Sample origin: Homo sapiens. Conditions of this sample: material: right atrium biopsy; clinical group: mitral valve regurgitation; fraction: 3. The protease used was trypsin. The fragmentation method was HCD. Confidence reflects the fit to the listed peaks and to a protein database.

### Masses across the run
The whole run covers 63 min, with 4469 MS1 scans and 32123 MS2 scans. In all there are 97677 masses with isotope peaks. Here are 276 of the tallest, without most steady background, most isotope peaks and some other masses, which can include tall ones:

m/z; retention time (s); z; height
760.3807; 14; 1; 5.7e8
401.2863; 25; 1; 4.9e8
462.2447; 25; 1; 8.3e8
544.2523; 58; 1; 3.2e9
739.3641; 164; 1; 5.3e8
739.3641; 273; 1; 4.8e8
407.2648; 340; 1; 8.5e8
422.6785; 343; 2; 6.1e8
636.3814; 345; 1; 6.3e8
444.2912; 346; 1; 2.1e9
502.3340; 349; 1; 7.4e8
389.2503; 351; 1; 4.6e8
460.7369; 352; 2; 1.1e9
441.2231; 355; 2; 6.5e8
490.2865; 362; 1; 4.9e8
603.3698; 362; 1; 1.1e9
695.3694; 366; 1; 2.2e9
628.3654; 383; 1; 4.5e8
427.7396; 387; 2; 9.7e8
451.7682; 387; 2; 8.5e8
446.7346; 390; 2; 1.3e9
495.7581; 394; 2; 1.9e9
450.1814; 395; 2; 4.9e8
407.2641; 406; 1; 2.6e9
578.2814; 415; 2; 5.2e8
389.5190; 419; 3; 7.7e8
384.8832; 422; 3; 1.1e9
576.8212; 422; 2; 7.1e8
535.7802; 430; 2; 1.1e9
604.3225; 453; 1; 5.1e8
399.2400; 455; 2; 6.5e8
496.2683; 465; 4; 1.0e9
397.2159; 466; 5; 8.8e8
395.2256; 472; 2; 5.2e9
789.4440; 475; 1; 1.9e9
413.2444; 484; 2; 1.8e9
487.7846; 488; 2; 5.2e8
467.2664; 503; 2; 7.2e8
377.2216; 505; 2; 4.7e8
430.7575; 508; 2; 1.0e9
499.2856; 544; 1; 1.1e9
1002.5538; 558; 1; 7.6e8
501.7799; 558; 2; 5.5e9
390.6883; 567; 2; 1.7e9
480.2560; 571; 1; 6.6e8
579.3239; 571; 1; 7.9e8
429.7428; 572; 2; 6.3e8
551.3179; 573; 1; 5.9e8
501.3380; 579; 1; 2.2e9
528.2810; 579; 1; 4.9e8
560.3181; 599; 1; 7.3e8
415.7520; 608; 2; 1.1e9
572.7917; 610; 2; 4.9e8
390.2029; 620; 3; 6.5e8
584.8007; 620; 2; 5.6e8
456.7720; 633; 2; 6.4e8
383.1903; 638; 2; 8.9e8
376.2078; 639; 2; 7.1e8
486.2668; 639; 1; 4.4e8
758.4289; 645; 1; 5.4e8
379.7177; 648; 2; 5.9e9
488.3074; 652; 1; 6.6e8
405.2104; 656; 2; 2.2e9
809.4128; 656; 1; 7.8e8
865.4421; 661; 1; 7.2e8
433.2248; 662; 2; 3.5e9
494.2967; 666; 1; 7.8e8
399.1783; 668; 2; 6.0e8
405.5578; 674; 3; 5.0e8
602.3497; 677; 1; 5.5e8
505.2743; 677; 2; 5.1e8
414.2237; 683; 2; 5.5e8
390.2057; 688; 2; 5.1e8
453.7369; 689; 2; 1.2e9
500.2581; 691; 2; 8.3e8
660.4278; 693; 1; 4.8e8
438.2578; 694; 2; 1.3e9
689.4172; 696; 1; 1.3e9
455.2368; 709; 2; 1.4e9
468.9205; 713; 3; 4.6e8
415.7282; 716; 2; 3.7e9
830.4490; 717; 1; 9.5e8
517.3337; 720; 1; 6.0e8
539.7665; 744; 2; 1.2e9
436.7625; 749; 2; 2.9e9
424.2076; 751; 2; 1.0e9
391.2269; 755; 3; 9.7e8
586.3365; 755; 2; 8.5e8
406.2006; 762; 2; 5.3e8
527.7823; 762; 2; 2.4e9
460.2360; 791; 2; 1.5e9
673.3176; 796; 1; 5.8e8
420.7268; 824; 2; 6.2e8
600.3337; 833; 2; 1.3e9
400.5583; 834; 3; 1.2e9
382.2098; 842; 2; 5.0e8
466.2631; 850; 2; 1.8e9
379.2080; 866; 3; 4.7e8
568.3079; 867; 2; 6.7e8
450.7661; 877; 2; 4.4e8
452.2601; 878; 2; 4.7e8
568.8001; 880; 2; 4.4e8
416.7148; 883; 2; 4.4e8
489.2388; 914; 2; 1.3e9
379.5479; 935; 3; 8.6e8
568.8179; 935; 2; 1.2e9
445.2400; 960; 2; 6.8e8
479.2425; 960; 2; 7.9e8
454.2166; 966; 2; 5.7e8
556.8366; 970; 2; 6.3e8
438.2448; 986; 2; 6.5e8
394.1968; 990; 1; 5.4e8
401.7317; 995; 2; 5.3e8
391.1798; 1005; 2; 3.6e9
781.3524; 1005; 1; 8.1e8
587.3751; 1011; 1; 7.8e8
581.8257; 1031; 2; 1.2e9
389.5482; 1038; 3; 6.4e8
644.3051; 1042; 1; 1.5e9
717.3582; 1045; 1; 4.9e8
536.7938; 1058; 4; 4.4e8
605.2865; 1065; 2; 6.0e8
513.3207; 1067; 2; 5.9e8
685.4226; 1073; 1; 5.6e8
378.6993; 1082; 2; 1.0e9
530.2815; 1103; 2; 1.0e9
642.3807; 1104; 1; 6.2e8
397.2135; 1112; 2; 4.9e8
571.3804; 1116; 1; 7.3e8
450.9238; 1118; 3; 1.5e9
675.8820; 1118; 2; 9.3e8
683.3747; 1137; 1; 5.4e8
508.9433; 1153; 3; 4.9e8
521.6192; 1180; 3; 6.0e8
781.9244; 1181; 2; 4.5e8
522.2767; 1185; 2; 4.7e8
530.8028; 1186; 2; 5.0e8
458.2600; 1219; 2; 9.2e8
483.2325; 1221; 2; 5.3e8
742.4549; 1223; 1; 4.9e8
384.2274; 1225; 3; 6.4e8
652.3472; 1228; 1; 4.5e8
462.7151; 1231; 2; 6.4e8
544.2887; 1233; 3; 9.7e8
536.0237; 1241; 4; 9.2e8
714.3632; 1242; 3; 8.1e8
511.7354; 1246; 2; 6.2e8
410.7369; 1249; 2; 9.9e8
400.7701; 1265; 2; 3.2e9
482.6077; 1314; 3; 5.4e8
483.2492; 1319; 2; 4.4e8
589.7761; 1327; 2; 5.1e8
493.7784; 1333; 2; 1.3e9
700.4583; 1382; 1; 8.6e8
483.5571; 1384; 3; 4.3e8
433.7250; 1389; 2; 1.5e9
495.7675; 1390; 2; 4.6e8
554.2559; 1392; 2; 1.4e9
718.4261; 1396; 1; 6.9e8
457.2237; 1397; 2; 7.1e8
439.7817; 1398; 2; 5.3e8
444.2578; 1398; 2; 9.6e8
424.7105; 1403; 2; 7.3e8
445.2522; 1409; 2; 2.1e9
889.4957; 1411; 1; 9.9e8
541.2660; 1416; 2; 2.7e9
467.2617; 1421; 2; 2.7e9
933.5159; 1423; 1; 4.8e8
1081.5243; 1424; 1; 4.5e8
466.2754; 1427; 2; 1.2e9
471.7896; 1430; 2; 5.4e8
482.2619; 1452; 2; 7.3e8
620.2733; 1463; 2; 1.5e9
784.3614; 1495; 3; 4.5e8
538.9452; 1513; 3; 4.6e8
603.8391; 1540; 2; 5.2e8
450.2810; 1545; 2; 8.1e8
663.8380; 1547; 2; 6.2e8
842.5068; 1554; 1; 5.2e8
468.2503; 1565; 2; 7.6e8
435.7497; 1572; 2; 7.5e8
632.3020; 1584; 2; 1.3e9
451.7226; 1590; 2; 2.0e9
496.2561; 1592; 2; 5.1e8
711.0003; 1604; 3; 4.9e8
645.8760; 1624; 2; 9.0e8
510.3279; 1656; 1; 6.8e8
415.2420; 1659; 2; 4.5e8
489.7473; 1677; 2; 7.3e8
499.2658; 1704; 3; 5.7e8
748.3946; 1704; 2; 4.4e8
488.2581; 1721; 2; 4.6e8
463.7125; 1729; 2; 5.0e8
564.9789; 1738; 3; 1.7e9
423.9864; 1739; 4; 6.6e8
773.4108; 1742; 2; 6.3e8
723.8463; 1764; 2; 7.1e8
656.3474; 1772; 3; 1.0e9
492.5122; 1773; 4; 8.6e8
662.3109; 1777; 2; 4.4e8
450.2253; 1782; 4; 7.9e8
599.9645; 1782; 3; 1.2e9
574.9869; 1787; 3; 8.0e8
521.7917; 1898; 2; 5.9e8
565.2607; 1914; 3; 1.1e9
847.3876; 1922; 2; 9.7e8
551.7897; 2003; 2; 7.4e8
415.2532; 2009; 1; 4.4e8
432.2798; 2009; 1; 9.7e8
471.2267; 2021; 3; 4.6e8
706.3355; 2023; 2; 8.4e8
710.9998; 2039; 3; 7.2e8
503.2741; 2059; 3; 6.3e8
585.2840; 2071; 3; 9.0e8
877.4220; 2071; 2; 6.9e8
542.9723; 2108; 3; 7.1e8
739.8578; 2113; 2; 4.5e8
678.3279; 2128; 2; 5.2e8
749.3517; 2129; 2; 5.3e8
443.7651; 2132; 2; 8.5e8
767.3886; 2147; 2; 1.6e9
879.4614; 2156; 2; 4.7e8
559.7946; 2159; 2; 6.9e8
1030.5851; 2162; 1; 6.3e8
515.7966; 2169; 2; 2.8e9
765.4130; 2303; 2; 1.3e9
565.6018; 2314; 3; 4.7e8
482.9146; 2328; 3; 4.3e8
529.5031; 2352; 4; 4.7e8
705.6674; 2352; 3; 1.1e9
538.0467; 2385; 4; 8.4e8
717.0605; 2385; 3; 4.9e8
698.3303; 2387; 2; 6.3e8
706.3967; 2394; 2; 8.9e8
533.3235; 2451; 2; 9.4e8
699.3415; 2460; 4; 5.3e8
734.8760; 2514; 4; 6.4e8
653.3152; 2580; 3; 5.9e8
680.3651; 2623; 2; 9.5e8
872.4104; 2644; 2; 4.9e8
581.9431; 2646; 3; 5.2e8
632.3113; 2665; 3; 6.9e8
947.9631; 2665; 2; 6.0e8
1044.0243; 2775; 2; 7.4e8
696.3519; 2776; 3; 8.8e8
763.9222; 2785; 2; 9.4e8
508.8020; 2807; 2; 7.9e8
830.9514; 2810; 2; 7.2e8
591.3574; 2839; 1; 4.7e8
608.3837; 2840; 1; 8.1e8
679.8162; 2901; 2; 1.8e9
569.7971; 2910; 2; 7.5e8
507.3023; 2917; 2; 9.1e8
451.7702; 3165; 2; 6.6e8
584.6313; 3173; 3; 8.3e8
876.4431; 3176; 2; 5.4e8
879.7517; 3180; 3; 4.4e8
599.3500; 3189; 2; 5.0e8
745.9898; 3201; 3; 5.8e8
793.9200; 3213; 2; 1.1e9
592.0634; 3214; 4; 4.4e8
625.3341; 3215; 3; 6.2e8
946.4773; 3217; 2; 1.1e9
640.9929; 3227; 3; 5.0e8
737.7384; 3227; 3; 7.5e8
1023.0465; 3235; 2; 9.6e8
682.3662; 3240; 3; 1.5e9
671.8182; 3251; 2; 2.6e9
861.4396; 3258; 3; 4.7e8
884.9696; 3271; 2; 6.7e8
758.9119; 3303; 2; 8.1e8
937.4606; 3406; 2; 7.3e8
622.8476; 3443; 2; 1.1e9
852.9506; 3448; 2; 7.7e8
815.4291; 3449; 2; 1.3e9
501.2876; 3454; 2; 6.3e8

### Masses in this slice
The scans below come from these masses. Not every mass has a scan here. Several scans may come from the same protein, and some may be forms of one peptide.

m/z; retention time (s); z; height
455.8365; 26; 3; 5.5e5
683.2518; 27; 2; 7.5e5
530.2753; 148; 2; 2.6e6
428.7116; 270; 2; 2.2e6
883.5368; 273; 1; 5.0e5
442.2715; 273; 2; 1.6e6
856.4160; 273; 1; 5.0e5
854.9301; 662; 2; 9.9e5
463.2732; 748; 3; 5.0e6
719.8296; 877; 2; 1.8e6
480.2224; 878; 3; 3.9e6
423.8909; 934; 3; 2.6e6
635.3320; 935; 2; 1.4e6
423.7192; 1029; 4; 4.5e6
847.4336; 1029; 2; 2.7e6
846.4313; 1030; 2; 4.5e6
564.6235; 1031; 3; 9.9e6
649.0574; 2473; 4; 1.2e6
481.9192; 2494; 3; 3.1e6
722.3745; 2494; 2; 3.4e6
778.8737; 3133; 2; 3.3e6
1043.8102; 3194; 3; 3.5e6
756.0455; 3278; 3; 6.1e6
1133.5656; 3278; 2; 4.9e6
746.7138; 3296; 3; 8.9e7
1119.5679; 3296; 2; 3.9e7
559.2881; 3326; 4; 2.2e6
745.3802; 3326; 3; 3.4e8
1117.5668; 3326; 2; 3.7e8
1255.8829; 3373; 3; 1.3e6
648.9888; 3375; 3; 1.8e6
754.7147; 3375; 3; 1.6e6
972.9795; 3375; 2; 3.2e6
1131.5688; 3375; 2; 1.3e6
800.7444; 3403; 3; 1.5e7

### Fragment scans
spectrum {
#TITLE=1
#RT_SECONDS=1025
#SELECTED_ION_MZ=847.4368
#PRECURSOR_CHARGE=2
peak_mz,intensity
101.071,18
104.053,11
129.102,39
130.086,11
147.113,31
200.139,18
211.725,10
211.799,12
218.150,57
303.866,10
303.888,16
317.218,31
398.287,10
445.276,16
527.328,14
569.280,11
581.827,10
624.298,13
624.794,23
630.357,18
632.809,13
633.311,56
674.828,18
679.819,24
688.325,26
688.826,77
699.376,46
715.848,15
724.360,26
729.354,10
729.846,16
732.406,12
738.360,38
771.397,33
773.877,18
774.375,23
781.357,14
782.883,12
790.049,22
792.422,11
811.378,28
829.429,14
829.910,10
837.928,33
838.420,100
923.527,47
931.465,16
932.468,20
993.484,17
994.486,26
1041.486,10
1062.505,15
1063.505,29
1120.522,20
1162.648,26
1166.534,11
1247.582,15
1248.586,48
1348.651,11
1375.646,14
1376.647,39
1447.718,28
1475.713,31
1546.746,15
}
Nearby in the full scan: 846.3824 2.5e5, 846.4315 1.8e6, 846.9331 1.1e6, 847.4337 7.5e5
Candidate: RLKEGDTMMGQQVAK selected as M+2 0.99
Protein: Prostaglandin reductase 1 (PTGR1, Q14914)
Peak identities:
147.113 y1
218.150 y2
317.218 y3
445.276 y4
630.357 y6
993.484 y9
398.287 b3
527.328 b4
699.376 b6
931.465 b8
1062.505 b9
1247.582 b11
624.298 b11^2
1375.646 b12
688.325 b12^2
129.102 y1-H2O
130.086 y1-NH3
200.139 y2-H2O
679.819 b12-NH3^2
101.071 immonium Q
104.053 immonium M
624.794 b11^2 iso1
688.826 b12^2 iso1
932.468 b8 iso1
994.486 y9 iso1
1063.505 b9 iso1
1248.586 b11 iso1
1376.647 b12 iso1

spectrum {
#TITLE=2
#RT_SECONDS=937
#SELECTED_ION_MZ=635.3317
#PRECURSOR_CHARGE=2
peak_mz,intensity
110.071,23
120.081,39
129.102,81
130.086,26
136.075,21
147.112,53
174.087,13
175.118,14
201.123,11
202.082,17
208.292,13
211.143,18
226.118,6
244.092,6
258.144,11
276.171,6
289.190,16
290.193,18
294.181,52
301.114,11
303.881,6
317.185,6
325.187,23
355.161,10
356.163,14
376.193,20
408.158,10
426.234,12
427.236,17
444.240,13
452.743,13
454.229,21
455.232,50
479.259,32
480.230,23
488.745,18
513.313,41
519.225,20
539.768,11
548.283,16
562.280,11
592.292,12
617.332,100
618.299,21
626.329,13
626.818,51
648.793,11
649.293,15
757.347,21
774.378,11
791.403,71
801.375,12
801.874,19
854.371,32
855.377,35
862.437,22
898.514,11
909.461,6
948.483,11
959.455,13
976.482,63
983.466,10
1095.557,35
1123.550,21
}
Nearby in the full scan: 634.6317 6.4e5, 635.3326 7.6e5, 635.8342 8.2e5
Candidate: RIKDYDANFK 0.99
Protein: Large ribosomal subunit protein mL45 (MRPL45, Q9BRJ2)
Peak identities:
147.112 y1
294.181 y2
479.259 y4
757.347 y6
513.313 b4
791.403 b6
862.437 b7
976.482 b8
488.745 b8^2
1123.550 b9
562.280 b9^2
129.102 y1-H2O
130.086 y1-NH3
276.171 y2-H2O
854.371 y7-H2O
774.378 b6-NH3
959.455 b8-NH3
480.230 b8-NH3^2
948.483 a8
1095.557 a9
626.329 precursor-H2O^2
626.818 precursor-NH3^2
301.114 internal DAN
120.081 immonium F
136.075 immonium Y
855.377 y7-H2O iso1

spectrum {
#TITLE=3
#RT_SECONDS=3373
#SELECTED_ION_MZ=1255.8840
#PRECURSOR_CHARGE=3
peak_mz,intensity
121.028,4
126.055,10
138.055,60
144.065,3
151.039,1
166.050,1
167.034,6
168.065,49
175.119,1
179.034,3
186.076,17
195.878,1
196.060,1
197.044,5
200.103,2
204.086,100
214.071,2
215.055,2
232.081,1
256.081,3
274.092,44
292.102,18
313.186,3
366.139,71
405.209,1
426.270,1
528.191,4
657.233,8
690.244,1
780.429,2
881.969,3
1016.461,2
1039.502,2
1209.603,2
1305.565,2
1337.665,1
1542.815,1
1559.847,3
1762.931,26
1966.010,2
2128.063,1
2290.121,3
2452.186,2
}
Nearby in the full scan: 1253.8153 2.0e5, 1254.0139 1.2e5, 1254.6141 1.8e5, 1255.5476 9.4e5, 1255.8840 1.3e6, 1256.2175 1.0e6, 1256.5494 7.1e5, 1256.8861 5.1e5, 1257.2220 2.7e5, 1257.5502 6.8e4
Candidate: AQLLQGLGFN(+2204.77)LTER selected as M+1 0.90
Protein: Corticosteroid-binding globulin (SERPINA6, P08185)
Peak identities:
175.119 y1
405.209 y3
200.103 b2
313.186 b3
426.270 b4
138.055 oxonium HexNAc fragment
144.065 oxonium HexNAc fragment
168.065 oxonium HexNAc-2H2O
186.076 oxonium HexNAc-H2O
204.086 oxonium HexNAc
274.092 oxonium NeuAc-H2O
292.102 oxonium NeuAc
366.139 oxonium HexHexNAc
528.191 oxonium Hex2HexNAc
657.233 oxonium HexHexNAcNeuAc
780.429 Y0^2
881.969 Y1^2
1559.847 Y0
1762.931 Y1
1966.010 Y2
2128.063 Y3
2290.121 Y4
2452.186 Y5

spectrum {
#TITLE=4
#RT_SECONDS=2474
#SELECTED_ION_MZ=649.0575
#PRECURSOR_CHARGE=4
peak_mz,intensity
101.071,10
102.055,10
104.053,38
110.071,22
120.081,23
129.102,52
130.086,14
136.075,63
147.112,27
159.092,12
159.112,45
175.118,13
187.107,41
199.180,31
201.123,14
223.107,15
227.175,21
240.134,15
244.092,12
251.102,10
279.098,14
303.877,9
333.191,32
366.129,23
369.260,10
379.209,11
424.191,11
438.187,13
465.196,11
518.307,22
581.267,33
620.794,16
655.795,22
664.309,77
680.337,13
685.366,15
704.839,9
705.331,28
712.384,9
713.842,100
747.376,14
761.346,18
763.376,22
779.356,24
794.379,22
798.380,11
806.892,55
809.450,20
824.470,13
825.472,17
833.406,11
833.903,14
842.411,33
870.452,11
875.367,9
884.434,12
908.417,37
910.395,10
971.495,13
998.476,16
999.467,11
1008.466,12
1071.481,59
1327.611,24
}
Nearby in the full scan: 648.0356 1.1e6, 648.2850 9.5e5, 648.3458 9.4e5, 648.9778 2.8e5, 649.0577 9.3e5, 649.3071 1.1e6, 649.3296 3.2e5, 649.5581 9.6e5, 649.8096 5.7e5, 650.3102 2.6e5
Candidate: VSYDLGSGMASVVSNQNHNDGKWK 0.99
Protein: Laminin subunit alpha-2 (LAMA2, P24043)
Peak identities:
147.112 y1
333.191 y2
518.307 y4
747.376 y6
884.434 y7
998.476 y8
620.794 y10^2
1327.611 y11
664.309 y11^2
713.842 y12^2
763.376 y13^2
806.892 y14^2
842.411 y15^2
1008.466 y19^2
187.107 b2
465.196 b4
779.356 b8
910.395 b9
129.102 y1-H2O
130.086 y1-NH3
655.795 y11-NH3^2
704.839 y12-H2O^2
705.331 y12-NH3^2
798.380 y14-NH3^2
833.406 y15-H2O^2
833.903 y15-NH3^2
999.467 y19-H2O^2
761.346 b8-H2O
159.112 a2
223.107 internal SY-CO
251.102 internal SY
279.098 internal YD
366.129 internal SYD
101.071 immonium Q
104.053 immonium M
110.071 immonium H
136.075 immonium Y
159.092 immonium W

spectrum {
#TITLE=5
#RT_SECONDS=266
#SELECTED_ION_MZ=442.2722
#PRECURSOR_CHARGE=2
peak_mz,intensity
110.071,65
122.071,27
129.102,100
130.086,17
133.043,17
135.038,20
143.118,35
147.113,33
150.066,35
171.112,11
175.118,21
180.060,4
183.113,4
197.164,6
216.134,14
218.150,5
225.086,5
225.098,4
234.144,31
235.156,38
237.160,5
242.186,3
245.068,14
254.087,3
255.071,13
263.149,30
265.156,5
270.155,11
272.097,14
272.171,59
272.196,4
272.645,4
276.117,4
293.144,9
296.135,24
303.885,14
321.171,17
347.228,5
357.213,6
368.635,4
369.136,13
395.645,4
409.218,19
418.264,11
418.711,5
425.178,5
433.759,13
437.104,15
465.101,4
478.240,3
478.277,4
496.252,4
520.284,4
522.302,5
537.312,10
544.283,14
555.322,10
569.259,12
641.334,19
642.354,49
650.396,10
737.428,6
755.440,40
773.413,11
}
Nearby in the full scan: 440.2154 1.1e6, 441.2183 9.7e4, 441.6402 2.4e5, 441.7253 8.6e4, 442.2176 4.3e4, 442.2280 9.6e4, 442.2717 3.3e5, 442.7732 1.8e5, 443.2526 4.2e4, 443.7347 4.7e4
Candidate: KLSHAISK 0.99
Protein: Dystrobrevin beta (DTNB, O60941)
Peak identities:
147.113 y1
234.144 y2
347.228 y3
418.264 y4
555.322 y5
642.354 y6
755.440 y7
242.186 b2
537.312 b5
650.396 b6
737.428 b7
129.102 y1-H2O
130.086 y1-NH3
216.134 y2-H2O
520.284 b5-NH3
433.759 precursor-NH3^2
296.135 internal SHA
409.218 internal LSHA
110.071 immonium H

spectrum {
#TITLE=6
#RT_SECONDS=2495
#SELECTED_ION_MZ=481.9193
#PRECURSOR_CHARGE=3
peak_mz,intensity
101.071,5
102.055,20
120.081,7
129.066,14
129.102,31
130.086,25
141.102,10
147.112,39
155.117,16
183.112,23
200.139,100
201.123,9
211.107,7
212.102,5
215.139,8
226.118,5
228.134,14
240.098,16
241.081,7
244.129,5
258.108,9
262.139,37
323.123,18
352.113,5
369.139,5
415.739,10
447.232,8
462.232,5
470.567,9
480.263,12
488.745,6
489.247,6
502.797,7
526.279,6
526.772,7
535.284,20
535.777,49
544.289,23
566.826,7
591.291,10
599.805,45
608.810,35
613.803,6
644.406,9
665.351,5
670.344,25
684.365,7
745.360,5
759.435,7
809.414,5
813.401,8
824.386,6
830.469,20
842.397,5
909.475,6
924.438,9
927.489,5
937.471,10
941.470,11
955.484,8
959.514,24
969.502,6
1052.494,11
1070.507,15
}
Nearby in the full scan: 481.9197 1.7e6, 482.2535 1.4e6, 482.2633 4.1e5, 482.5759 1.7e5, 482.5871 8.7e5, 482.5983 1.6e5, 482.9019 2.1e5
Candidate: NLEQEADRLIDK 0.99
Protein: Laminin subunit alpha-2 (LAMA2, P24043)
Peak identities:
147.112 y1
262.139 y2
644.406 y5
759.435 y6
830.469 y7
415.739 y7^2
959.514 y8
480.263 y8^2
544.289 y9^2
608.810 y10^2
665.351 y11^2
228.134 b2
129.102 y1-H2O
130.086 y1-NH3
244.129 y2-H2O
535.284 y9-H2O^2
535.777 y9-NH3^2
599.805 y10-H2O^2
211.107 b2-NH3
1052.494 b9-NH3
200.139 a2
240.098 internal EQ-H2O
258.108 internal EQ
101.071 immonium Q
102.055 immonium E

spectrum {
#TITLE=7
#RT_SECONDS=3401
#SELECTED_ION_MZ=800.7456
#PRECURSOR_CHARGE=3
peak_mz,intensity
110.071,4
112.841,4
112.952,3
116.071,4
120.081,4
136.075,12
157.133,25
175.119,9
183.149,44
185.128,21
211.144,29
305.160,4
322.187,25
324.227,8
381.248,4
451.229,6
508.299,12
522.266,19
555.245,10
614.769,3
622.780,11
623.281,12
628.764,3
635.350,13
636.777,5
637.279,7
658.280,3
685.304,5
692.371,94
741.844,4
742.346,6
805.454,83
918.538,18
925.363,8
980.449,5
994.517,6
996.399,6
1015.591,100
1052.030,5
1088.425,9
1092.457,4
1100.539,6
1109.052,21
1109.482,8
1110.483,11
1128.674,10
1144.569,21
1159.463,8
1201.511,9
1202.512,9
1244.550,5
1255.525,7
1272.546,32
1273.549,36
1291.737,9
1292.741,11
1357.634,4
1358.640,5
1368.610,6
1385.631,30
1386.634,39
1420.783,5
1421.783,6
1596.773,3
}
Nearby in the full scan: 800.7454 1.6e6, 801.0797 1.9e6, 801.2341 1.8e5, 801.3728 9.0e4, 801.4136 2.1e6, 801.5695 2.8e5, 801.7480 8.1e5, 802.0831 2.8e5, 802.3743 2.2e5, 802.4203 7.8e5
Candidate: IANDN(+0.98)SLNHEYLPILGLAEFR 0.35; or IAN(+0.98)DNSLNHEYLPILGLAEFR 0.30; or IANDNSLN(+0.98)HEYLPILGLAEFR 0.25
Same sequence; the site is what is uncertain.
Protein: Aspartate aminotransferase, cytoplasmic (GOT1, P17174)
Peak identities (best match):
175.119 y1
322.187 y2
451.229 y3
522.266 y4
635.350 y5
692.371 y6
805.454 y7
918.538 y8
1015.591 y9
508.299 y9^2
1128.674 y10
1291.737 y11
1420.783 y12
185.128 b2
980.449 b9
1109.482 b10
555.245 b10^2
1272.546 b11
636.777 b11^2
1385.631 b12
741.844 b13^2
305.160 y2-NH3
1092.457 b10-NH3
1255.525 b11-NH3
1368.610 b12-NH3
157.133 a2
1244.550 a11
1357.634 a12
183.149 internal LP-CO
211.144 internal LP
324.227 internal LPI
381.248 internal PILG
110.071 immonium H
120.081 immonium F
136.075 immonium Y
637.279 b11^2 iso1
742.346 b13^2 iso1
1273.549 b11 iso1
1292.741 y11 iso1
1358.640 a12 iso1
1386.634 b12 iso1
1421.783 y12 iso1

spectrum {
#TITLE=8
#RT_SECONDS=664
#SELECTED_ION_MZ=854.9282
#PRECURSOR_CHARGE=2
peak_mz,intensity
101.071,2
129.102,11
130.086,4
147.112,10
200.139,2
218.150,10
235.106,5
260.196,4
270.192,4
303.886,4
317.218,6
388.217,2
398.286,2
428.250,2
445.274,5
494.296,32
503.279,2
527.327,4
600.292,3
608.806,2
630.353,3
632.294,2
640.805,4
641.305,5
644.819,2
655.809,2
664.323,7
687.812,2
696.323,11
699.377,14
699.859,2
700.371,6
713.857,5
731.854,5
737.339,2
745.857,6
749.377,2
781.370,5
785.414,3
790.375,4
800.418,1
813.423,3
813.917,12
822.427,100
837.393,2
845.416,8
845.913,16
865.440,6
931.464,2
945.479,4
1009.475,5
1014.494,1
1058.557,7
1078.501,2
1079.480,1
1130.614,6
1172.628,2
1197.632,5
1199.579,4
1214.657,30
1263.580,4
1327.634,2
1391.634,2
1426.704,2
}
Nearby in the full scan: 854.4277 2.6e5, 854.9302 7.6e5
Candidate: RLKEGDTMM(+15.99)GQQVAK selected as M+1 0.95
Protein: Prostaglandin reductase 1 (PTGR1, Q14914)
Peak identities:
147.112 y1
218.150 y2
317.218 y3
445.274 y4
630.353 y6
1009.475 y9
270.192 b2
398.286 b3
527.327 b4
699.377 b6
800.418 b7
931.464 b8
1078.501 b9
1263.580 b11
632.294 b11^2
1391.634 b12
696.323 b12^2
745.857 b13^2
781.370 b14^2
129.102 y1-H2O
130.086 y1-NH3
200.139 y2-H2O
428.250 y4-NH3
945.479 y9-CH4SO
1014.494 b9-CH4SO
1199.579 b11-CH4SO
1327.634 b12-CH4SO
687.812 b12-NH3^2
1426.704 b13-CH4SO
737.339 b13-NH3^2
822.427 precursor-CH4SO^2
845.416 precursor-H2O^2
845.913 precursor-NH3^2
101.071 immonium Q

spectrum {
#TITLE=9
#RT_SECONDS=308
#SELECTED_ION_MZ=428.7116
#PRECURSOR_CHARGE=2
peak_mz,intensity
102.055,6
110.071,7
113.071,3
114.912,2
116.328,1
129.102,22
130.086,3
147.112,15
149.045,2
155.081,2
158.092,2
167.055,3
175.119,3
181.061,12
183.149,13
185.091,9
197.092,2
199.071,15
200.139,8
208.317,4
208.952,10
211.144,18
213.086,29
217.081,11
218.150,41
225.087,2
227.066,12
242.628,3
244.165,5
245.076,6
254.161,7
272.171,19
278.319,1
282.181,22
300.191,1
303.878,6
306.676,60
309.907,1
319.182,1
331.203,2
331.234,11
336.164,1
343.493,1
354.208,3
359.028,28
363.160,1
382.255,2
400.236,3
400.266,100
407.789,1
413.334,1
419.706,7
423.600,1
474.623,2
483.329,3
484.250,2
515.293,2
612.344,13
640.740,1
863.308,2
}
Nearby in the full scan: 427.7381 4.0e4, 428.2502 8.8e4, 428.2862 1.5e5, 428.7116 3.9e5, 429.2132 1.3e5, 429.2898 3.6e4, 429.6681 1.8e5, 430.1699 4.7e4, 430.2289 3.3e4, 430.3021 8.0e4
Candidate: EDPDPRK 0.85
Protein: Aspartate aminotransferase, cytoplasmic (GOT1, P17174)
Peak identities:
147.112 y1
400.266 y3
515.293 y4
612.344 y5
306.676 y5^2
245.076 b2
129.102 y1-H2O
130.086 y1-NH3
382.255 y3-H2O
227.066 b2-H2O
102.055 a1
217.081 a2
419.706 precursor-H2O^2
185.091 internal DP-CO
213.086 internal DP
254.161 internal PR

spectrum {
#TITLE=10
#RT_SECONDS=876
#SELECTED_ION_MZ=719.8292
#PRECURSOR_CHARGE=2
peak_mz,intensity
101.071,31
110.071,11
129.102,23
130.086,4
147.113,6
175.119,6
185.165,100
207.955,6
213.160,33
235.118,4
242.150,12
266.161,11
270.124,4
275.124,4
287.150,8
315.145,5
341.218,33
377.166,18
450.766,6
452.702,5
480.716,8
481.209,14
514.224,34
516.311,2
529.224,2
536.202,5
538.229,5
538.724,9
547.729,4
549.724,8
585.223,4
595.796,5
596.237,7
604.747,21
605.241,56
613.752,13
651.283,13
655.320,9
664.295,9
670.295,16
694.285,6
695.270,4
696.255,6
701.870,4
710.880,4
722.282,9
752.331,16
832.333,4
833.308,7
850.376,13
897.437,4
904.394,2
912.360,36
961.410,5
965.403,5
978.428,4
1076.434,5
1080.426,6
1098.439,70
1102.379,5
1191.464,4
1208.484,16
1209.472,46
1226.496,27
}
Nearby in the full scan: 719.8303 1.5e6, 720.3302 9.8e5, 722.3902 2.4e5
Candidate: VIQWC(+57.02)THHKDD 0.99
Protein: S-phase kinase-associated protein 1 (SKP1, P63208)
Peak identities:
377.166 y3
514.224 y4
651.283 y5
752.331 y6
912.360 y7
1098.439 y8
549.724 y8^2
1226.496 y9
613.752 y9^2
670.295 y10^2
213.160 b2
341.218 b3
595.796 b9^2
1080.426 y8-H2O
1208.484 y9-H2O
1209.472 y9-NH3
604.747 y9-H2O^2
605.241 y9-NH3^2
185.165 a2
242.150 internal IQ
266.161 internal HK
275.124 internal HH
287.150 internal QW-CO
315.145 internal QW
536.202 internal C(+57.02)THH
585.223 internal WC(+57.02)TH
101.071 immonium Q
110.071 immonium H

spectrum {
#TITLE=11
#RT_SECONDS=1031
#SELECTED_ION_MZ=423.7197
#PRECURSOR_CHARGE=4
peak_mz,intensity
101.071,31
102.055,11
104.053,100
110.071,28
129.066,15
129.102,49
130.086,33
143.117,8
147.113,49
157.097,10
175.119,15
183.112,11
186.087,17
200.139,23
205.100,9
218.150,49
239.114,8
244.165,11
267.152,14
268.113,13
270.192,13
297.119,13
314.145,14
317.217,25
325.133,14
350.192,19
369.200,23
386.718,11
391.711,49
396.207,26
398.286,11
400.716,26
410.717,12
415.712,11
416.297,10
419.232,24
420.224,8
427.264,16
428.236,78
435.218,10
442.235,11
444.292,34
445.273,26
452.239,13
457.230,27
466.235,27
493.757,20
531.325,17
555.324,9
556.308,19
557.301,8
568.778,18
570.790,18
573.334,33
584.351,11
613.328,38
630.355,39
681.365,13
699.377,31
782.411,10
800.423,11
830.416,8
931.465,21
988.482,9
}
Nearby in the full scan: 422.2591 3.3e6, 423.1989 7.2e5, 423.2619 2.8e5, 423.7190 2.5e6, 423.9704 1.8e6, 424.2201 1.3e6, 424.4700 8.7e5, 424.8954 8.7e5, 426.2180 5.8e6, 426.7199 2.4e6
Candidate: RLKEGDTMMGQQVAK 0.99
Protein: Prostaglandin reductase 1 (PTGR1, Q14914)
Peak identities:
147.113 y1
218.150 y2
317.217 y3
445.273 y4
573.334 y5
630.355 y6
270.192 b2
398.286 b3
584.351 b5
699.377 b6
350.192 b6^2
800.423 b7
400.716 b7^2
931.465 b8
466.235 b8^2
129.102 y1-H2O
130.086 y1-NH3
200.139 y2-H2O
427.264 y4-H2O
556.308 y5-NH3
613.328 y6-NH3
681.365 b6-H2O
782.411 b7-H2O
391.711 b7-H2O^2
457.230 b8-H2O^2
186.087 internal GQ
314.145 internal GQQ
101.071 immonium Q
102.055 immonium E
104.053 immonium M

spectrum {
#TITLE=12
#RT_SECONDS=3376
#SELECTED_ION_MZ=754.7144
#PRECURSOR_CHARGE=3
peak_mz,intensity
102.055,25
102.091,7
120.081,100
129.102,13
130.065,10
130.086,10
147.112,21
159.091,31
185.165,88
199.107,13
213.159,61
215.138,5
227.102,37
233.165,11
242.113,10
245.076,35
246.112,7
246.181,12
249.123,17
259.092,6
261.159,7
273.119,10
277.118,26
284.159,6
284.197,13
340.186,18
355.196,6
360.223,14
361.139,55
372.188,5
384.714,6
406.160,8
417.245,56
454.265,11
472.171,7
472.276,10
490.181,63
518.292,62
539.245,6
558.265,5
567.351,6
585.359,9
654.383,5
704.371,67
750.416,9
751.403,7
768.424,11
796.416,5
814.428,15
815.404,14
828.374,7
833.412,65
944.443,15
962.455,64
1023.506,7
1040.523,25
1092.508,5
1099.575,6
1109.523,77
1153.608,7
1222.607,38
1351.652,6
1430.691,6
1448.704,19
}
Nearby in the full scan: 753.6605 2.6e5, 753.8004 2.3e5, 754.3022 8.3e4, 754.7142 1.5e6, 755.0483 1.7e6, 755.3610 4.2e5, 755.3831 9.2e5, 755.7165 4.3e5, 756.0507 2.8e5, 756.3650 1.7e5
Candidate: IVASTLS(+27.99)NPELFEEWTGNVK 0.80
Protein: Aspartate aminotransferase, cytoplasmic (GOT1, P17174), if the peptide is right
Peak identities:
147.112 y1
246.181 y2
360.223 y3
417.245 y4
518.292 y5
704.371 y6
833.412 y7
962.455 y8
1109.523 y9
1222.607 y10
1351.652 y11
1448.704 y12
213.159 b2
284.197 b3
472.276 b5
585.359 b6
814.428 b8
1040.523 b10
1153.608 b11
129.102 y1-H2O
130.086 y1-NH3
815.404 y7-H2O
944.443 y8-H2O
1430.691 y12-H2O
454.265 b5-H2O
567.351 b6-H2O
796.416 b8-H2O
1023.506 b10-NH3
185.165 a2
199.107 internal PE-CO
215.138 internal TL
227.102 internal PE
233.165 internal LF-CO
249.123 internal FE-CO
259.092 internal EE
261.159 internal LF
273.119 internal TGN
277.118 internal FE
340.186 internal PEL
372.188 internal TGNV
406.160 internal FEE
102.055 immonium E
120.081 immonium F
159.091 immonium W

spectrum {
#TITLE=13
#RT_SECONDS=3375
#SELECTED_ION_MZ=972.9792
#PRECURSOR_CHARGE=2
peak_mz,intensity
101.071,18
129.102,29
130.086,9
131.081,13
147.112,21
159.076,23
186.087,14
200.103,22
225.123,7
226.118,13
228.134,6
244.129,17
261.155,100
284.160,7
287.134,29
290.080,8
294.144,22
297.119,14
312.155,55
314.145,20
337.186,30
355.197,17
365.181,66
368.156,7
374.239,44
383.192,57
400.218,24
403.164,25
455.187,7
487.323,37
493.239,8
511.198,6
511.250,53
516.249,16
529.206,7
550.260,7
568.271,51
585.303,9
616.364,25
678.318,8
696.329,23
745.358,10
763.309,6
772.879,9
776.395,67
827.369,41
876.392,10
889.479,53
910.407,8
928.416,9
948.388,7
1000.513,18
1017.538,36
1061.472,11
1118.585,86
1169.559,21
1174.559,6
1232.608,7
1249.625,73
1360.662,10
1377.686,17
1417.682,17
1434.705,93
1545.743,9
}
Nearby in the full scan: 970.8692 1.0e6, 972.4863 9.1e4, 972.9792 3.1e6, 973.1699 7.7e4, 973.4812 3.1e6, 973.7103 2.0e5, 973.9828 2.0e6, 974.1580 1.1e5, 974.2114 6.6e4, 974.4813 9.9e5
Candidate: (-17.03)-QLSAQGQMTQLC(+57.02)ELINK 0.99
Protein: COP9 signalosome complex subunit 3 (COPS3, Q9UNS2)
Peak identities:
147.112 y1
261.155 y2
374.239 y3
487.323 y4
616.364 y5
776.395 y6
889.479 y7
1017.538 y8
1118.585 y9
1249.625 y10
1377.686 y11
1434.705 y12
225.123 b2
312.155 b3
383.192 b4
511.250 b5
568.271 b6
696.329 b7
827.369 b8
928.416 b9
1169.559 b11
129.102 y1-H2O
130.086 y1-NH3
244.129 y2-NH3
1000.513 y8-NH3
1232.608 y10-NH3
1360.662 y11-NH3
1417.682 y12-NH3
1545.743 y13-NH3
772.879 y13-H2O^2
294.144 b3-H2O
365.181 b4-H2O
493.239 b5-H2O
550.260 b6-H2O
678.318 b7-H2O
910.407 b9-H2O
284.160 a3
355.197 a4
131.081 internal SA-CO
159.076 internal SA
186.087 internal QG
200.103 internal AQ
228.134 internal IN
287.134 internal SAQ
290.080 internal C(+57.02)E
314.145 internal QGQ
400.218 internal LSAQ
403.164 internal LC(+57.02)E
516.249 internal LC(+57.02)EL
101.071 immonium Q

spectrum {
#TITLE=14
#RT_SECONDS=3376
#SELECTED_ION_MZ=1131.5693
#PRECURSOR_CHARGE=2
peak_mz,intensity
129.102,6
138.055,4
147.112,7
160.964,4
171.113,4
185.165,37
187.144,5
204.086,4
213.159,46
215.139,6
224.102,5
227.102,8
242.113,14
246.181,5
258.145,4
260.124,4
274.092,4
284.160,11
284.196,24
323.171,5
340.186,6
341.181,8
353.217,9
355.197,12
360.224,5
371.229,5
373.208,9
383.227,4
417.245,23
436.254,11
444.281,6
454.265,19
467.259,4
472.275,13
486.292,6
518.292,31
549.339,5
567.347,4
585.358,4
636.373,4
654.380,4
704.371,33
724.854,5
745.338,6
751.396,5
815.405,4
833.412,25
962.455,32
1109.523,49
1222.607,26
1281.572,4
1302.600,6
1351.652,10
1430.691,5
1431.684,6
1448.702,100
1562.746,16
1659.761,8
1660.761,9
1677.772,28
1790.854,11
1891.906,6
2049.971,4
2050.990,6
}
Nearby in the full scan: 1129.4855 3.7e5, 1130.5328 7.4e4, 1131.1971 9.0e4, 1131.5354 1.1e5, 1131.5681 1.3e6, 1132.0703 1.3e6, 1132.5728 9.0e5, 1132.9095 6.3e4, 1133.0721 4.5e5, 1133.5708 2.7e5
Candidate: IVASTLS(+27.99)NPELFEEWTGNVK 0.90
Protein: Aspartate aminotransferase, cytoplasmic (GOT1, P17174)
Peak identities:
147.112 y1
246.181 y2
360.224 y3
417.245 y4
518.292 y5
704.371 y6
833.412 y7
962.455 y8
1109.523 y9
1222.607 y10
1351.652 y11
1448.702 y12
724.854 y12^2
1562.746 y13
1677.772 y14
1790.854 y15
1891.906 y16
2049.971 y18
213.159 b2
284.196 b3
371.229 b4
472.275 b5
585.358 b6
129.102 y1-H2O
815.405 y7-H2O
1430.691 y12-H2O
1431.684 y12-NH3
1659.761 y14-H2O
353.217 b4-H2O
454.265 b5-H2O
567.347 b6-H2O
185.165 a2
444.281 a5
171.113 internal VA
187.144 internal TL-CO
215.139 internal TL
227.102 internal PE
242.113 internal AST-H2O
258.145 internal VAS
260.124 internal AST
340.186 internal PEL
373.208 internal ASTL
745.338 internal PELFEE
1660.761 y14-H2O iso1
2050.990 y18 iso1

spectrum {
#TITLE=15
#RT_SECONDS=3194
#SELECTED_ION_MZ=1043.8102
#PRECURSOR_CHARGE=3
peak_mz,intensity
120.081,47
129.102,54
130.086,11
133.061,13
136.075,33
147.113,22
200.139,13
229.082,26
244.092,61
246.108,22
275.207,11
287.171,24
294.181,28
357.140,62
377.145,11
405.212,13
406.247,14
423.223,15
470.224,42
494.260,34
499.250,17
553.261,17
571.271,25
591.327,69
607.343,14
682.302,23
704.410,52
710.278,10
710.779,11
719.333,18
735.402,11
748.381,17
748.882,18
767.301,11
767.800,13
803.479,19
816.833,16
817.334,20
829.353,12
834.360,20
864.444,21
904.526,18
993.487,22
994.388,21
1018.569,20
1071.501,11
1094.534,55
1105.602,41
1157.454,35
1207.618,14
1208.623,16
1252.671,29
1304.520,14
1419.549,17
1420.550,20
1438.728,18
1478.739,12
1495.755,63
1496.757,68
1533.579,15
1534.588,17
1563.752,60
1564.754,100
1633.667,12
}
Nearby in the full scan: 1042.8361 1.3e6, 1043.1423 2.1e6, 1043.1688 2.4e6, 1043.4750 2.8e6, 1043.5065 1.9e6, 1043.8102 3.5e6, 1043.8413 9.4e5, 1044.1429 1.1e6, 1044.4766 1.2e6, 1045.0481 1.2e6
Candidate: KASPDGYDC(+57.02)YFDNVGGEFSNTVIGQMKK selected as M+2 0.99
Protein: Prostaglandin reductase 1 (PTGR1, Q14914)
Peak identities:
147.113 y1
275.207 y2
406.247 y3
591.327 y5
704.410 y6
803.479 y7
904.526 y8
1018.569 y9
1105.602 y10
1252.671 y11
1438.728 y13
1495.755 y14
748.381 y14^2
200.139 b2
287.171 b3
499.250 b5
719.333 b7
834.360 b8
994.388 b9
1157.454 b10
1304.520 b11
1419.549 b12
710.278 b12^2
1533.579 b13
767.301 b13^2
816.833 b14^2
129.102 y1-H2O
130.086 y1-NH3
1478.739 y14-NH3
817.334 b8-NH3
244.092 internal GGE
357.140 internal SPDG
377.145 internal FDN
120.081 immonium F
136.075 immonium Y
710.779 b12^2 iso1
748.882 y14^2 iso1
767.800 b13^2 iso1
1420.550 b12 iso1
1496.757 y14 iso1
1534.588 b13 iso1

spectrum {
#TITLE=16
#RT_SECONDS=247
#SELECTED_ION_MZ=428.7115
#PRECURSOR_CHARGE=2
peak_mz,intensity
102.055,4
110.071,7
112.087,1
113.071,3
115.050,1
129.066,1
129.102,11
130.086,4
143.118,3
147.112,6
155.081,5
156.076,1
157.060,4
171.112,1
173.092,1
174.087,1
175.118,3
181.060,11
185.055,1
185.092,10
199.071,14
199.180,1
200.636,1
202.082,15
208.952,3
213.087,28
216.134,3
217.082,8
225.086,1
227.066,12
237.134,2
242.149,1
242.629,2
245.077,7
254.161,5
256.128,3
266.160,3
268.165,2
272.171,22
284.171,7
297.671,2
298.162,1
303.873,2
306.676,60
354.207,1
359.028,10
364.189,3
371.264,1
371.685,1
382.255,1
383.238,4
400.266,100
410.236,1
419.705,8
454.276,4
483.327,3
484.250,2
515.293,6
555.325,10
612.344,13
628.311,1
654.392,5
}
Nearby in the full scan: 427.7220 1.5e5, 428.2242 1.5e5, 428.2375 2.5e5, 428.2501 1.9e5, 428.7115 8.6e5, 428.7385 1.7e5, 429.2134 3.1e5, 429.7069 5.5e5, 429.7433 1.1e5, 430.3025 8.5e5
The same precursor as scan 9. The peaks in common include that scan's b2, y1, y3, y4, y5 and y5^2.
Candidate: EDPDPRK 0.98
Protein: Aspartate aminotransferase, cytoplasmic (GOT1, P17174)
Peak identities:
147.112 y1
400.266 y3
515.293 y4
612.344 y5
306.676 y5^2
364.189 y6^2
245.077 b2
129.102 y1-H2O
130.086 y1-NH3
382.255 y3-H2O
383.238 y3-NH3
297.671 y5-H2O^2
298.162 y5-NH3^2
227.066 b2-H2O
102.055 a1
217.082 a2
419.705 precursor-H2O^2
185.092 internal DP-CO
213.087 internal DP
254.161 internal PR
112.087 immonium R-NH3

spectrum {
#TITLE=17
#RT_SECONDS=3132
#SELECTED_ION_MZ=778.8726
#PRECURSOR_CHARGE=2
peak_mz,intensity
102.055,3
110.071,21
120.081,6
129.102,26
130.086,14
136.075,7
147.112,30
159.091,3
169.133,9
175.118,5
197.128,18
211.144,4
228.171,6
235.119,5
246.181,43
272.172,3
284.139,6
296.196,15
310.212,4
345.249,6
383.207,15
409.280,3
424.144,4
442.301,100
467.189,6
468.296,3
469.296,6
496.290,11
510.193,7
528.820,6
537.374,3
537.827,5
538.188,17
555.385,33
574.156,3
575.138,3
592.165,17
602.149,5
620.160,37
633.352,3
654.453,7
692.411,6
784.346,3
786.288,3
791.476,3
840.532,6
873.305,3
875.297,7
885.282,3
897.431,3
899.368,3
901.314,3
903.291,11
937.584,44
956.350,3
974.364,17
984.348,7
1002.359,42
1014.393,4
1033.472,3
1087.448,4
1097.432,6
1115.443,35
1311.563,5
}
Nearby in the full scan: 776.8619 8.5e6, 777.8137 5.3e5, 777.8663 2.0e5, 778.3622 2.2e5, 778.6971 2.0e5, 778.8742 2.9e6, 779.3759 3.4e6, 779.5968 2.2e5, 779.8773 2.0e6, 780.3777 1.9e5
Candidate: TDDC(+47.98)HPWVLPVVK 0.85
Protein: Aspartate aminotransferase, cytoplasmic (GOT1, P17174)
Peak identities:
147.112 y1
246.181 y2
345.249 y3
442.301 y4
555.385 y5
654.453 y6
840.532 y7
937.584 y8
469.296 y8^2
537.827 y9^2
620.160 b5
903.291 b7
1002.359 b8
1115.443 b9
1311.563 b11
129.102 y1-H2O
130.086 y1-NH3
228.171 y2-H2O
602.149 b5-H2O
885.282 b7-H2O
984.348 b8-H2O
1097.432 b9-H2O
592.165 a5
875.297 a7
974.364 a8
1087.448 a9
169.133 internal PV-CO
197.128 internal PV
211.144 internal LP
235.119 internal HP
284.139 internal PW
296.196 internal PVV
310.212 internal VLP
383.207 internal PWV
409.280 internal VLPV
496.290 internal PWVL
692.411 internal PWVLPV
110.071 immonium H
159.091 immonium W

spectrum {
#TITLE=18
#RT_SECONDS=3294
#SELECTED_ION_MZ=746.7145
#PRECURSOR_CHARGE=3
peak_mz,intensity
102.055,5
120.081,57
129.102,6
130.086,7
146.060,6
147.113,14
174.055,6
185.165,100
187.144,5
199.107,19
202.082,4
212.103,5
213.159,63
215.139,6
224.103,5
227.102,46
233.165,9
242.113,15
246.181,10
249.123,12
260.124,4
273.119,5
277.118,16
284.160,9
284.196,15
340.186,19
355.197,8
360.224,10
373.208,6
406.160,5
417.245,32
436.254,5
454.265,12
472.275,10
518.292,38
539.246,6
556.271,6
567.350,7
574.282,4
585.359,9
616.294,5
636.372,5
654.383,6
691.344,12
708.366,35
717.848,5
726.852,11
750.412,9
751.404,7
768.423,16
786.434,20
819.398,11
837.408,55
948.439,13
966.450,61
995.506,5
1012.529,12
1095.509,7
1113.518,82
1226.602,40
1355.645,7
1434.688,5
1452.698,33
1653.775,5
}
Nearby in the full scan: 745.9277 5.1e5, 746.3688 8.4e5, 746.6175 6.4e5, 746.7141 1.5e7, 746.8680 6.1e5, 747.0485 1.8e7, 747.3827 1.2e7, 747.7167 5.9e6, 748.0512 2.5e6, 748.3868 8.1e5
Compared with scan 14, the neutral mass is about 24.00 Da lighter. Shared peaks include scan 14's b3, b5, b6, y1, y2, y3, y4 and y5. Moved by the same mass: that scan's y14 to 1653.775.
Candidate: IVASTLSNPELFEEW(+3.99)TGNVK 0.90
Protein: Aspartate aminotransferase, cytoplasmic (GOT1, P17174)
Peak identities:
147.113 y1
246.181 y2
360.224 y3
417.245 y4
518.292 y5
708.366 y6
837.408 y7
966.450 y8
1113.518 y9
1226.602 y10
1355.645 y11
1452.698 y12
726.852 y12^2
1653.775 y14
213.159 b2
284.196 b3
472.275 b5
585.359 b6
786.434 b8
1012.529 b10
129.102 y1-H2O
130.086 y1-NH3
691.344 y6-NH3
819.398 y7-H2O
948.439 y8-H2O
1095.509 y9-H2O
1434.688 y12-H2O
717.848 y12-H2O^2
454.265 b5-H2O
567.350 b6-H2O
654.383 b7-H2O
768.423 b8-H2O
995.506 b10-NH3
185.165 a2
187.144 internal TL-CO
199.107 internal PE-CO
202.082 internal SN
212.103 internal NP
215.139 internal TL
227.102 internal PE
242.113 internal AST-H2O
249.123 internal FE-CO
260.124 internal AST
273.119 internal TGN
277.118 internal FE
340.186 internal PEL
373.208 internal ASTL
406.160 internal FEE
616.294 internal PELFE
102.055 immonium E
120.081 immonium F

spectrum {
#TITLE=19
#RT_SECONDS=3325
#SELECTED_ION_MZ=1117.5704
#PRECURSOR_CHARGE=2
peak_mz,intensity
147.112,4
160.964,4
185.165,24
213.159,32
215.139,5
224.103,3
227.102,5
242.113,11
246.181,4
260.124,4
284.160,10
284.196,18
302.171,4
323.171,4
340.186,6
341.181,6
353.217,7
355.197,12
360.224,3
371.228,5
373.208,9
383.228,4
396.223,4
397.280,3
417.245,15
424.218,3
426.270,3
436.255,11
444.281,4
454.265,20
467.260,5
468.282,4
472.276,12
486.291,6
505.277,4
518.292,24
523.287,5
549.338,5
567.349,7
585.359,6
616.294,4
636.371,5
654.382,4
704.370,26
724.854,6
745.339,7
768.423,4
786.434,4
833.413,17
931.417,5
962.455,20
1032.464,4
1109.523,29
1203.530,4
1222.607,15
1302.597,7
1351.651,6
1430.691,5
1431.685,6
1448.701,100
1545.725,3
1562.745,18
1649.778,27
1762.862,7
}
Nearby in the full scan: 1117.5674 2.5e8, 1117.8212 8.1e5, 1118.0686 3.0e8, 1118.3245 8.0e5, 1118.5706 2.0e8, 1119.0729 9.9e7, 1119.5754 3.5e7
Compared with scan 18, this peptide measures about 4.00 Da lighter. Shared peaks include scan 18's b5, b6, b8, y1, y2, y3, y4 and y5. Moved by the same mass: that scan's y6 to 704.370, y7 to 833.413, y8 to 962.455, y9 to 1109.523, y10 to 1222.607.
Candidate: IVASTLSNPELFEEWTGNVK 0.99
Protein: Aspartate aminotransferase, cytoplasmic (GOT1, P17174)
Peak identities:
147.112 y1
246.181 y2
360.224 y3
417.245 y4
518.292 y5
704.370 y6
833.413 y7
962.455 y8
1109.523 y9
1222.607 y10
1351.651 y11
1448.701 y12
724.854 y12^2
1562.745 y13
1649.778 y14
1762.862 y15
213.159 b2
284.196 b3
371.228 b4
472.276 b5
585.359 b6
786.434 b8
1430.691 y12-H2O
1431.685 y12-NH3
1545.725 y13-NH3
353.217 b4-H2O
454.265 b5-H2O
567.349 b6-H2O
654.382 b7-H2O
768.423 b8-H2O
185.165 a2
444.281 a5
215.139 internal TL
227.102 internal PE
242.113 internal AST-H2O
260.124 internal AST
284.160 internal STL-H2O
302.171 internal STL
340.186 internal PEL
373.208 internal ASTL
616.294 internal PELFE
745.339 internal PELFEE

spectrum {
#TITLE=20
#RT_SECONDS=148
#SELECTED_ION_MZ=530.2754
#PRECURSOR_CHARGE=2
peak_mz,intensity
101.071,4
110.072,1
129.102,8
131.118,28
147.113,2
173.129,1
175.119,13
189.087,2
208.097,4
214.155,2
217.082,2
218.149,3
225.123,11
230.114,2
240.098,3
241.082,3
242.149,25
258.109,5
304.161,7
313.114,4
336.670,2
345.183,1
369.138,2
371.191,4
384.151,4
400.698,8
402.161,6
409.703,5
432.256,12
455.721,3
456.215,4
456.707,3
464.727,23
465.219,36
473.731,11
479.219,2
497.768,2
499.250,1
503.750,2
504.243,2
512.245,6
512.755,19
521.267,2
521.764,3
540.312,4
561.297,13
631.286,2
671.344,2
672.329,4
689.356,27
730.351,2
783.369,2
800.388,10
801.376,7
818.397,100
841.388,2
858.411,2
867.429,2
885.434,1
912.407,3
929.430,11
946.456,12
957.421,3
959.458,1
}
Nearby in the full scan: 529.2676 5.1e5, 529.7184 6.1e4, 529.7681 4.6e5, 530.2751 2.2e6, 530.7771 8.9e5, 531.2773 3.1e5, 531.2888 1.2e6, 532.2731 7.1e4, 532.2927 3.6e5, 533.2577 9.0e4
Candidate: LQEQEKER 0.99
Protein: Hepatocyte growth factor-regulated tyrosine kinase substrate (HGS, O14964)
Peak identities:
175.119 y1
304.161 y2
432.256 y3
561.297 y4
689.356 y5
345.183 y5^2
818.397 y6
409.703 y6^2
946.456 y7
473.731 y7^2
242.149 b2
371.191 b3
499.250 b4
885.434 b7
671.344 y5-H2O
672.329 y5-NH3
336.670 y5-NH3^2
800.388 y6-H2O
801.376 y6-NH3
400.698 y6-H2O^2
929.430 y7-NH3
464.727 y7-H2O^2
465.219 y7-NH3^2
225.123 b2-NH3
214.155 a2
521.267 precursor-H2O^2
521.764 precursor-NH3^2
230.114 internal QE-CO
240.098 internal QE-H2O
258.109 internal QE
101.071 immonium Q

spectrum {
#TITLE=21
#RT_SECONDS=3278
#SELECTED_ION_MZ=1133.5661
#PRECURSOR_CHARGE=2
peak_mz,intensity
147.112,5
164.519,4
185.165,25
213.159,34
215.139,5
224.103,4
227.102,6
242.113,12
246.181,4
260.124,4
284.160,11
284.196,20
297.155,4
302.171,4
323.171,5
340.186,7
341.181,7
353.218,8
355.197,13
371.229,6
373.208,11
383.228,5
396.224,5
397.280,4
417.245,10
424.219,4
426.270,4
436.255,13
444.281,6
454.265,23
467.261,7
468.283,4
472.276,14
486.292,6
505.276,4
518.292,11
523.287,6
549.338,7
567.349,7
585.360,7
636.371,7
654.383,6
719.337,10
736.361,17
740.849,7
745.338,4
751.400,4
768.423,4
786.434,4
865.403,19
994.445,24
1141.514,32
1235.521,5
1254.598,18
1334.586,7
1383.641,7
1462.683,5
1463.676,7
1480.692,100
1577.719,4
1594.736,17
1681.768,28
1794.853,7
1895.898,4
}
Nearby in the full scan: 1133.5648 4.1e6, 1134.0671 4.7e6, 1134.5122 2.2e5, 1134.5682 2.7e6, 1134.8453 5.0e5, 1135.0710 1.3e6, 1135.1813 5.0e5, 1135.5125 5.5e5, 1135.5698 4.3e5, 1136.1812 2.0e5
Relative to scan 19, this peptide measures about 31.99 Da heavier. Shared peaks include that scan's b4, b5, b6, b8, y1, y2, y4 and y5. Shifted by that mass: scan 19's y6 to 736.361, y7 to 865.403, y8 to 994.445, y9 to 1141.514, y10 to 1254.598.
Candidate: IVASTLSNPELFEEW(+31.99)TGNVK 0.90
Protein: Aspartate aminotransferase, cytoplasmic (GOT1, P17174)
Peak identities:
147.112 y1
246.181 y2
417.245 y4
518.292 y5
736.361 y6
865.403 y7
994.445 y8
1141.514 y9
1254.598 y10
1383.641 y11
1480.692 y12
740.849 y12^2
1594.736 y13
1681.768 y14
1794.853 y15
1895.898 y16
213.159 b2
284.196 b3
371.229 b4
472.276 b5
585.360 b6
786.434 b8
719.337 y6-NH3
1462.683 y12-H2O
1463.676 y12-NH3
1577.719 y13-NH3
353.218 b4-H2O
454.265 b5-H2O
567.349 b6-H2O
654.383 b7-H2O
768.423 b8-H2O
185.165 a2
444.281 a5
215.139 internal TL
227.102 internal PE
242.113 internal AST-H2O
260.124 internal AST
284.160 internal STL-H2O
302.171 internal STL
340.186 internal PEL
373.208 internal ASTL
745.338 internal PELFEE

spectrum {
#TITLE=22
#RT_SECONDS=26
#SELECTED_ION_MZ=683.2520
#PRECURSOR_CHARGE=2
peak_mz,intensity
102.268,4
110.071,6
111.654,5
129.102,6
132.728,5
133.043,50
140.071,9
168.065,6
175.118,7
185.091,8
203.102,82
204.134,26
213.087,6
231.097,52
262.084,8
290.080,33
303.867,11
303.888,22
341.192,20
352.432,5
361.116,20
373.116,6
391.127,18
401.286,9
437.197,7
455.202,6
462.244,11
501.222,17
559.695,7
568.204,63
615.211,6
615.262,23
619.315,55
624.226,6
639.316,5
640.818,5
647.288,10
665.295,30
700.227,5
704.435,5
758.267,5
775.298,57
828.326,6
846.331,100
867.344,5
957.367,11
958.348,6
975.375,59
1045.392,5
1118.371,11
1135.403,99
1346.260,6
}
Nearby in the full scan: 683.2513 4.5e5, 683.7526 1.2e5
Candidate: TEC(+57.02)EAC(+57.02)NC(+57.02)HGK 0.99
Protein: Laminin subunit alpha-2 (LAMA2, P24043)
Peak identities:
204.134 y2
341.192 y3
501.222 y4
615.262 y5
775.298 y6
846.331 y7
975.375 y8
1135.403 y9
568.204 y9^2
231.097 b2
391.127 b3
129.102 y1-H2O
758.267 y6-NH3
957.367 y8-H2O
958.348 y8-NH3
1118.371 y9-NH3
559.695 y9-NH3^2
213.087 b2-H2O
373.116 b3-H2O
203.102 a2
262.084 internal EC(+57.02)-CO
290.080 internal EC(+57.02)
361.116 internal C(+57.02)EA
110.071 immonium H
133.043 immonium C(cam)

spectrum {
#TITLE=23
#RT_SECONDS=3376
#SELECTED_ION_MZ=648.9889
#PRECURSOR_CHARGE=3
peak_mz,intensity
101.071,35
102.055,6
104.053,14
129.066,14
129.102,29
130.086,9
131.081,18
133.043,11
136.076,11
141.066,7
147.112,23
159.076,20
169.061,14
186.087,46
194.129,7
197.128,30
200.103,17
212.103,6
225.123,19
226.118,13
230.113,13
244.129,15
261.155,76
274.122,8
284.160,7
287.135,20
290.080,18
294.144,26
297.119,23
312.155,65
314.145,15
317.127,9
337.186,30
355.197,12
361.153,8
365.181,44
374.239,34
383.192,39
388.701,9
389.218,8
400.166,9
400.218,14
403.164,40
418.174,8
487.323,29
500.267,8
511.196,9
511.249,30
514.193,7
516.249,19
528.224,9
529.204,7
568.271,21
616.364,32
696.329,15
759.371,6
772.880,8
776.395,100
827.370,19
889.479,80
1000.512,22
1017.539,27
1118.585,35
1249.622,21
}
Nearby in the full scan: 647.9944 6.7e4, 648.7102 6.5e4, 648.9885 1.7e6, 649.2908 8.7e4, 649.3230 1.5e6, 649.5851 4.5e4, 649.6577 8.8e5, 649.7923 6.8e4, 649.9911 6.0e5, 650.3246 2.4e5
The same neutral mass as scan 13, at another charge and at about the same time. The peaks in common include scan 13's y3, y4, y5, y6, y7, y8, y9 and y10.
Candidate: (-17.03)-QLSAQGQMTQLC(+57.02)ELINK 0.99
Protein: COP9 signalosome complex subunit 3 (COPS3, Q9UNS2)
Peak identities:
147.112 y1
261.155 y2
131.081 y2^2
374.239 y3
487.323 y4
616.364 y5
776.395 y6
388.701 y6^2
889.479 y7
1017.539 y8
1118.585 y9
1249.622 y10
225.123 b2
312.155 b3
383.192 b4
511.249 b5
568.271 b6
696.329 b7
827.370 b8
129.102 y1-H2O
130.086 y1-NH3
244.129 y2-NH3
759.371 y6-NH3
1000.512 y8-NH3
500.267 y8-H2O^2
772.880 y13-H2O^2
294.144 b3-H2O
365.181 b4-H2O
197.128 a2
284.160 a3
355.197 a4
141.066 internal SA-H2O
159.076 internal SA
186.087 internal QG
200.103 internal AQ
212.103 internal TQ-H2O
230.113 internal TQ
274.122 internal LC(+57.02)
287.135 internal SAQ
290.080 internal C(+57.02)E
314.145 internal QGQ
317.127 internal GQM
361.153 internal QMT
400.218 internal LSAQ
403.164 internal LC(+57.02)E
418.174 internal GQMT
516.249 internal LC(+57.02)EL
101.071 immonium Q
102.055 immonium E
104.053 immonium M
133.043 immonium C(cam)

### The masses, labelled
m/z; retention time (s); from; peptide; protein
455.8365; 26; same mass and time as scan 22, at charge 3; TEC(+57.02)EAC(+57.02)NC(+57.02)HGK; LAMA2
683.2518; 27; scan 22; TEC(+57.02)EAC(+57.02)NC(+57.02)HGK; LAMA2
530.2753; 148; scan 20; LQEQEKER; HGS
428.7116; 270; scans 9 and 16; EDPDPRK; GOT1
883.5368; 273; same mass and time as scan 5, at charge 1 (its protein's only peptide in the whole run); KLSHAISK; DTNB (rests on one peptide)
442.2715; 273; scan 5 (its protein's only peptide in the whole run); KLSHAISK; DTNB (rests on one peptide)
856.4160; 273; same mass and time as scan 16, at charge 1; EDPDPRK; GOT1
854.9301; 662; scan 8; RLKEGDTMM(+15.99)GQQVAK selected as M+1; PTGR1
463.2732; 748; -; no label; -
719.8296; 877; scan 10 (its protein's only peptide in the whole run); VIQWC(+57.02)THHKDD; SKP1 (rests on one peptide)
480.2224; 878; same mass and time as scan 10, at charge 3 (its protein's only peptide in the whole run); VIQWC(+57.02)THHKDD; SKP1 (rests on one peptide)
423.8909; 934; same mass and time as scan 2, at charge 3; RIKDYDANFK; MRPL45
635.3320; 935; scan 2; RIKDYDANFK; MRPL45
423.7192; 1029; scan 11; RLKEGDTMMGQQVAK; PTGR1
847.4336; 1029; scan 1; RLKEGDTMMGQQVAK selected as M+2; PTGR1
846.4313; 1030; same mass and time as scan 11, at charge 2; RLKEGDTMMGQQVAK; PTGR1
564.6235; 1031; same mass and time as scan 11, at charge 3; RLKEGDTMMGQQVAK; PTGR1
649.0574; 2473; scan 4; VSYDLGSGMASVVSNQNHNDGKWK; LAMA2
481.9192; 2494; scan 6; NLEQEADRLIDK; LAMA2
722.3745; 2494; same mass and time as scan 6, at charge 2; NLEQEADRLIDK; LAMA2
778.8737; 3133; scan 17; TDDC(+47.98)HPWVLPVVK; GOT1
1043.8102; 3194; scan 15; KASPDGYDC(+57.02)YFDNVGGEFSNTVIGQMKK selected as M+2; PTGR1
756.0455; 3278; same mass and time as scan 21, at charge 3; IVASTLSNPELFEEW(+31.99)TGNVK; GOT1
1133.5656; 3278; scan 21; IVASTLSNPELFEEW(+31.99)TGNVK; GOT1
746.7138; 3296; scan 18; IVASTLSNPELFEEW(+3.99)TGNVK; GOT1
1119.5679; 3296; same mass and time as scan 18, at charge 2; IVASTLSNPELFEEW(+3.99)TGNVK; GOT1
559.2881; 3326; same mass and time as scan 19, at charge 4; IVASTLSNPELFEEWTGNVK; GOT1
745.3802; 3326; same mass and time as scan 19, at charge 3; IVASTLSNPELFEEWTGNVK; GOT1
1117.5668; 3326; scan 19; IVASTLSNPELFEEWTGNVK; GOT1
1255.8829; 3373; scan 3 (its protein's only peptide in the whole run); AQLLQGLGFN(+2204.77)LTER selected as M+1; SERPINA6 (rests on one peptide)
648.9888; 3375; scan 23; (-17.03)-QLSAQGQMTQLC(+57.02)ELINK; COPS3
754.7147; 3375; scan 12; IVASTLS(+27.99)NPELFEEWTGNVK (uncertain); GOT1, if the peptide is right
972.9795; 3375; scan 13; (-17.03)-QLSAQGQMTQLC(+57.02)ELINK; COPS3
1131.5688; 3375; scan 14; IVASTLS(+27.99)NPELFEEWTGNVK; GOT1
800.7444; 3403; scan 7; IANDN(+0.98)SLNHEYLPILGLAEFR (site uncertain); GOT1

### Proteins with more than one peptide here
- Scans 1, 8, 11 and 15: 2 peptides of Prostaglandin reductase 1 (PTGR1, Q14914). These scans cover residues 56-70 and 205-232 of its 329 residues.
- Scans 4, 6 and 22: 3 peptides of Laminin subunit alpha-2 (LAMA2, P24043). These scans cover residues 339-349, 2101-2112 and 2400-2423 of its 3122 residues.
- Scans 7, 9, 14, 16, 17, 18, 19 and 21: 4 peptides of Aspartate aminotransferase, cytoplasmic (GOT1, P17174). These scans cover residues 27-33, 43-55, 61-81 and 306-325 of its 413 residues. Scan 12 may belong here too.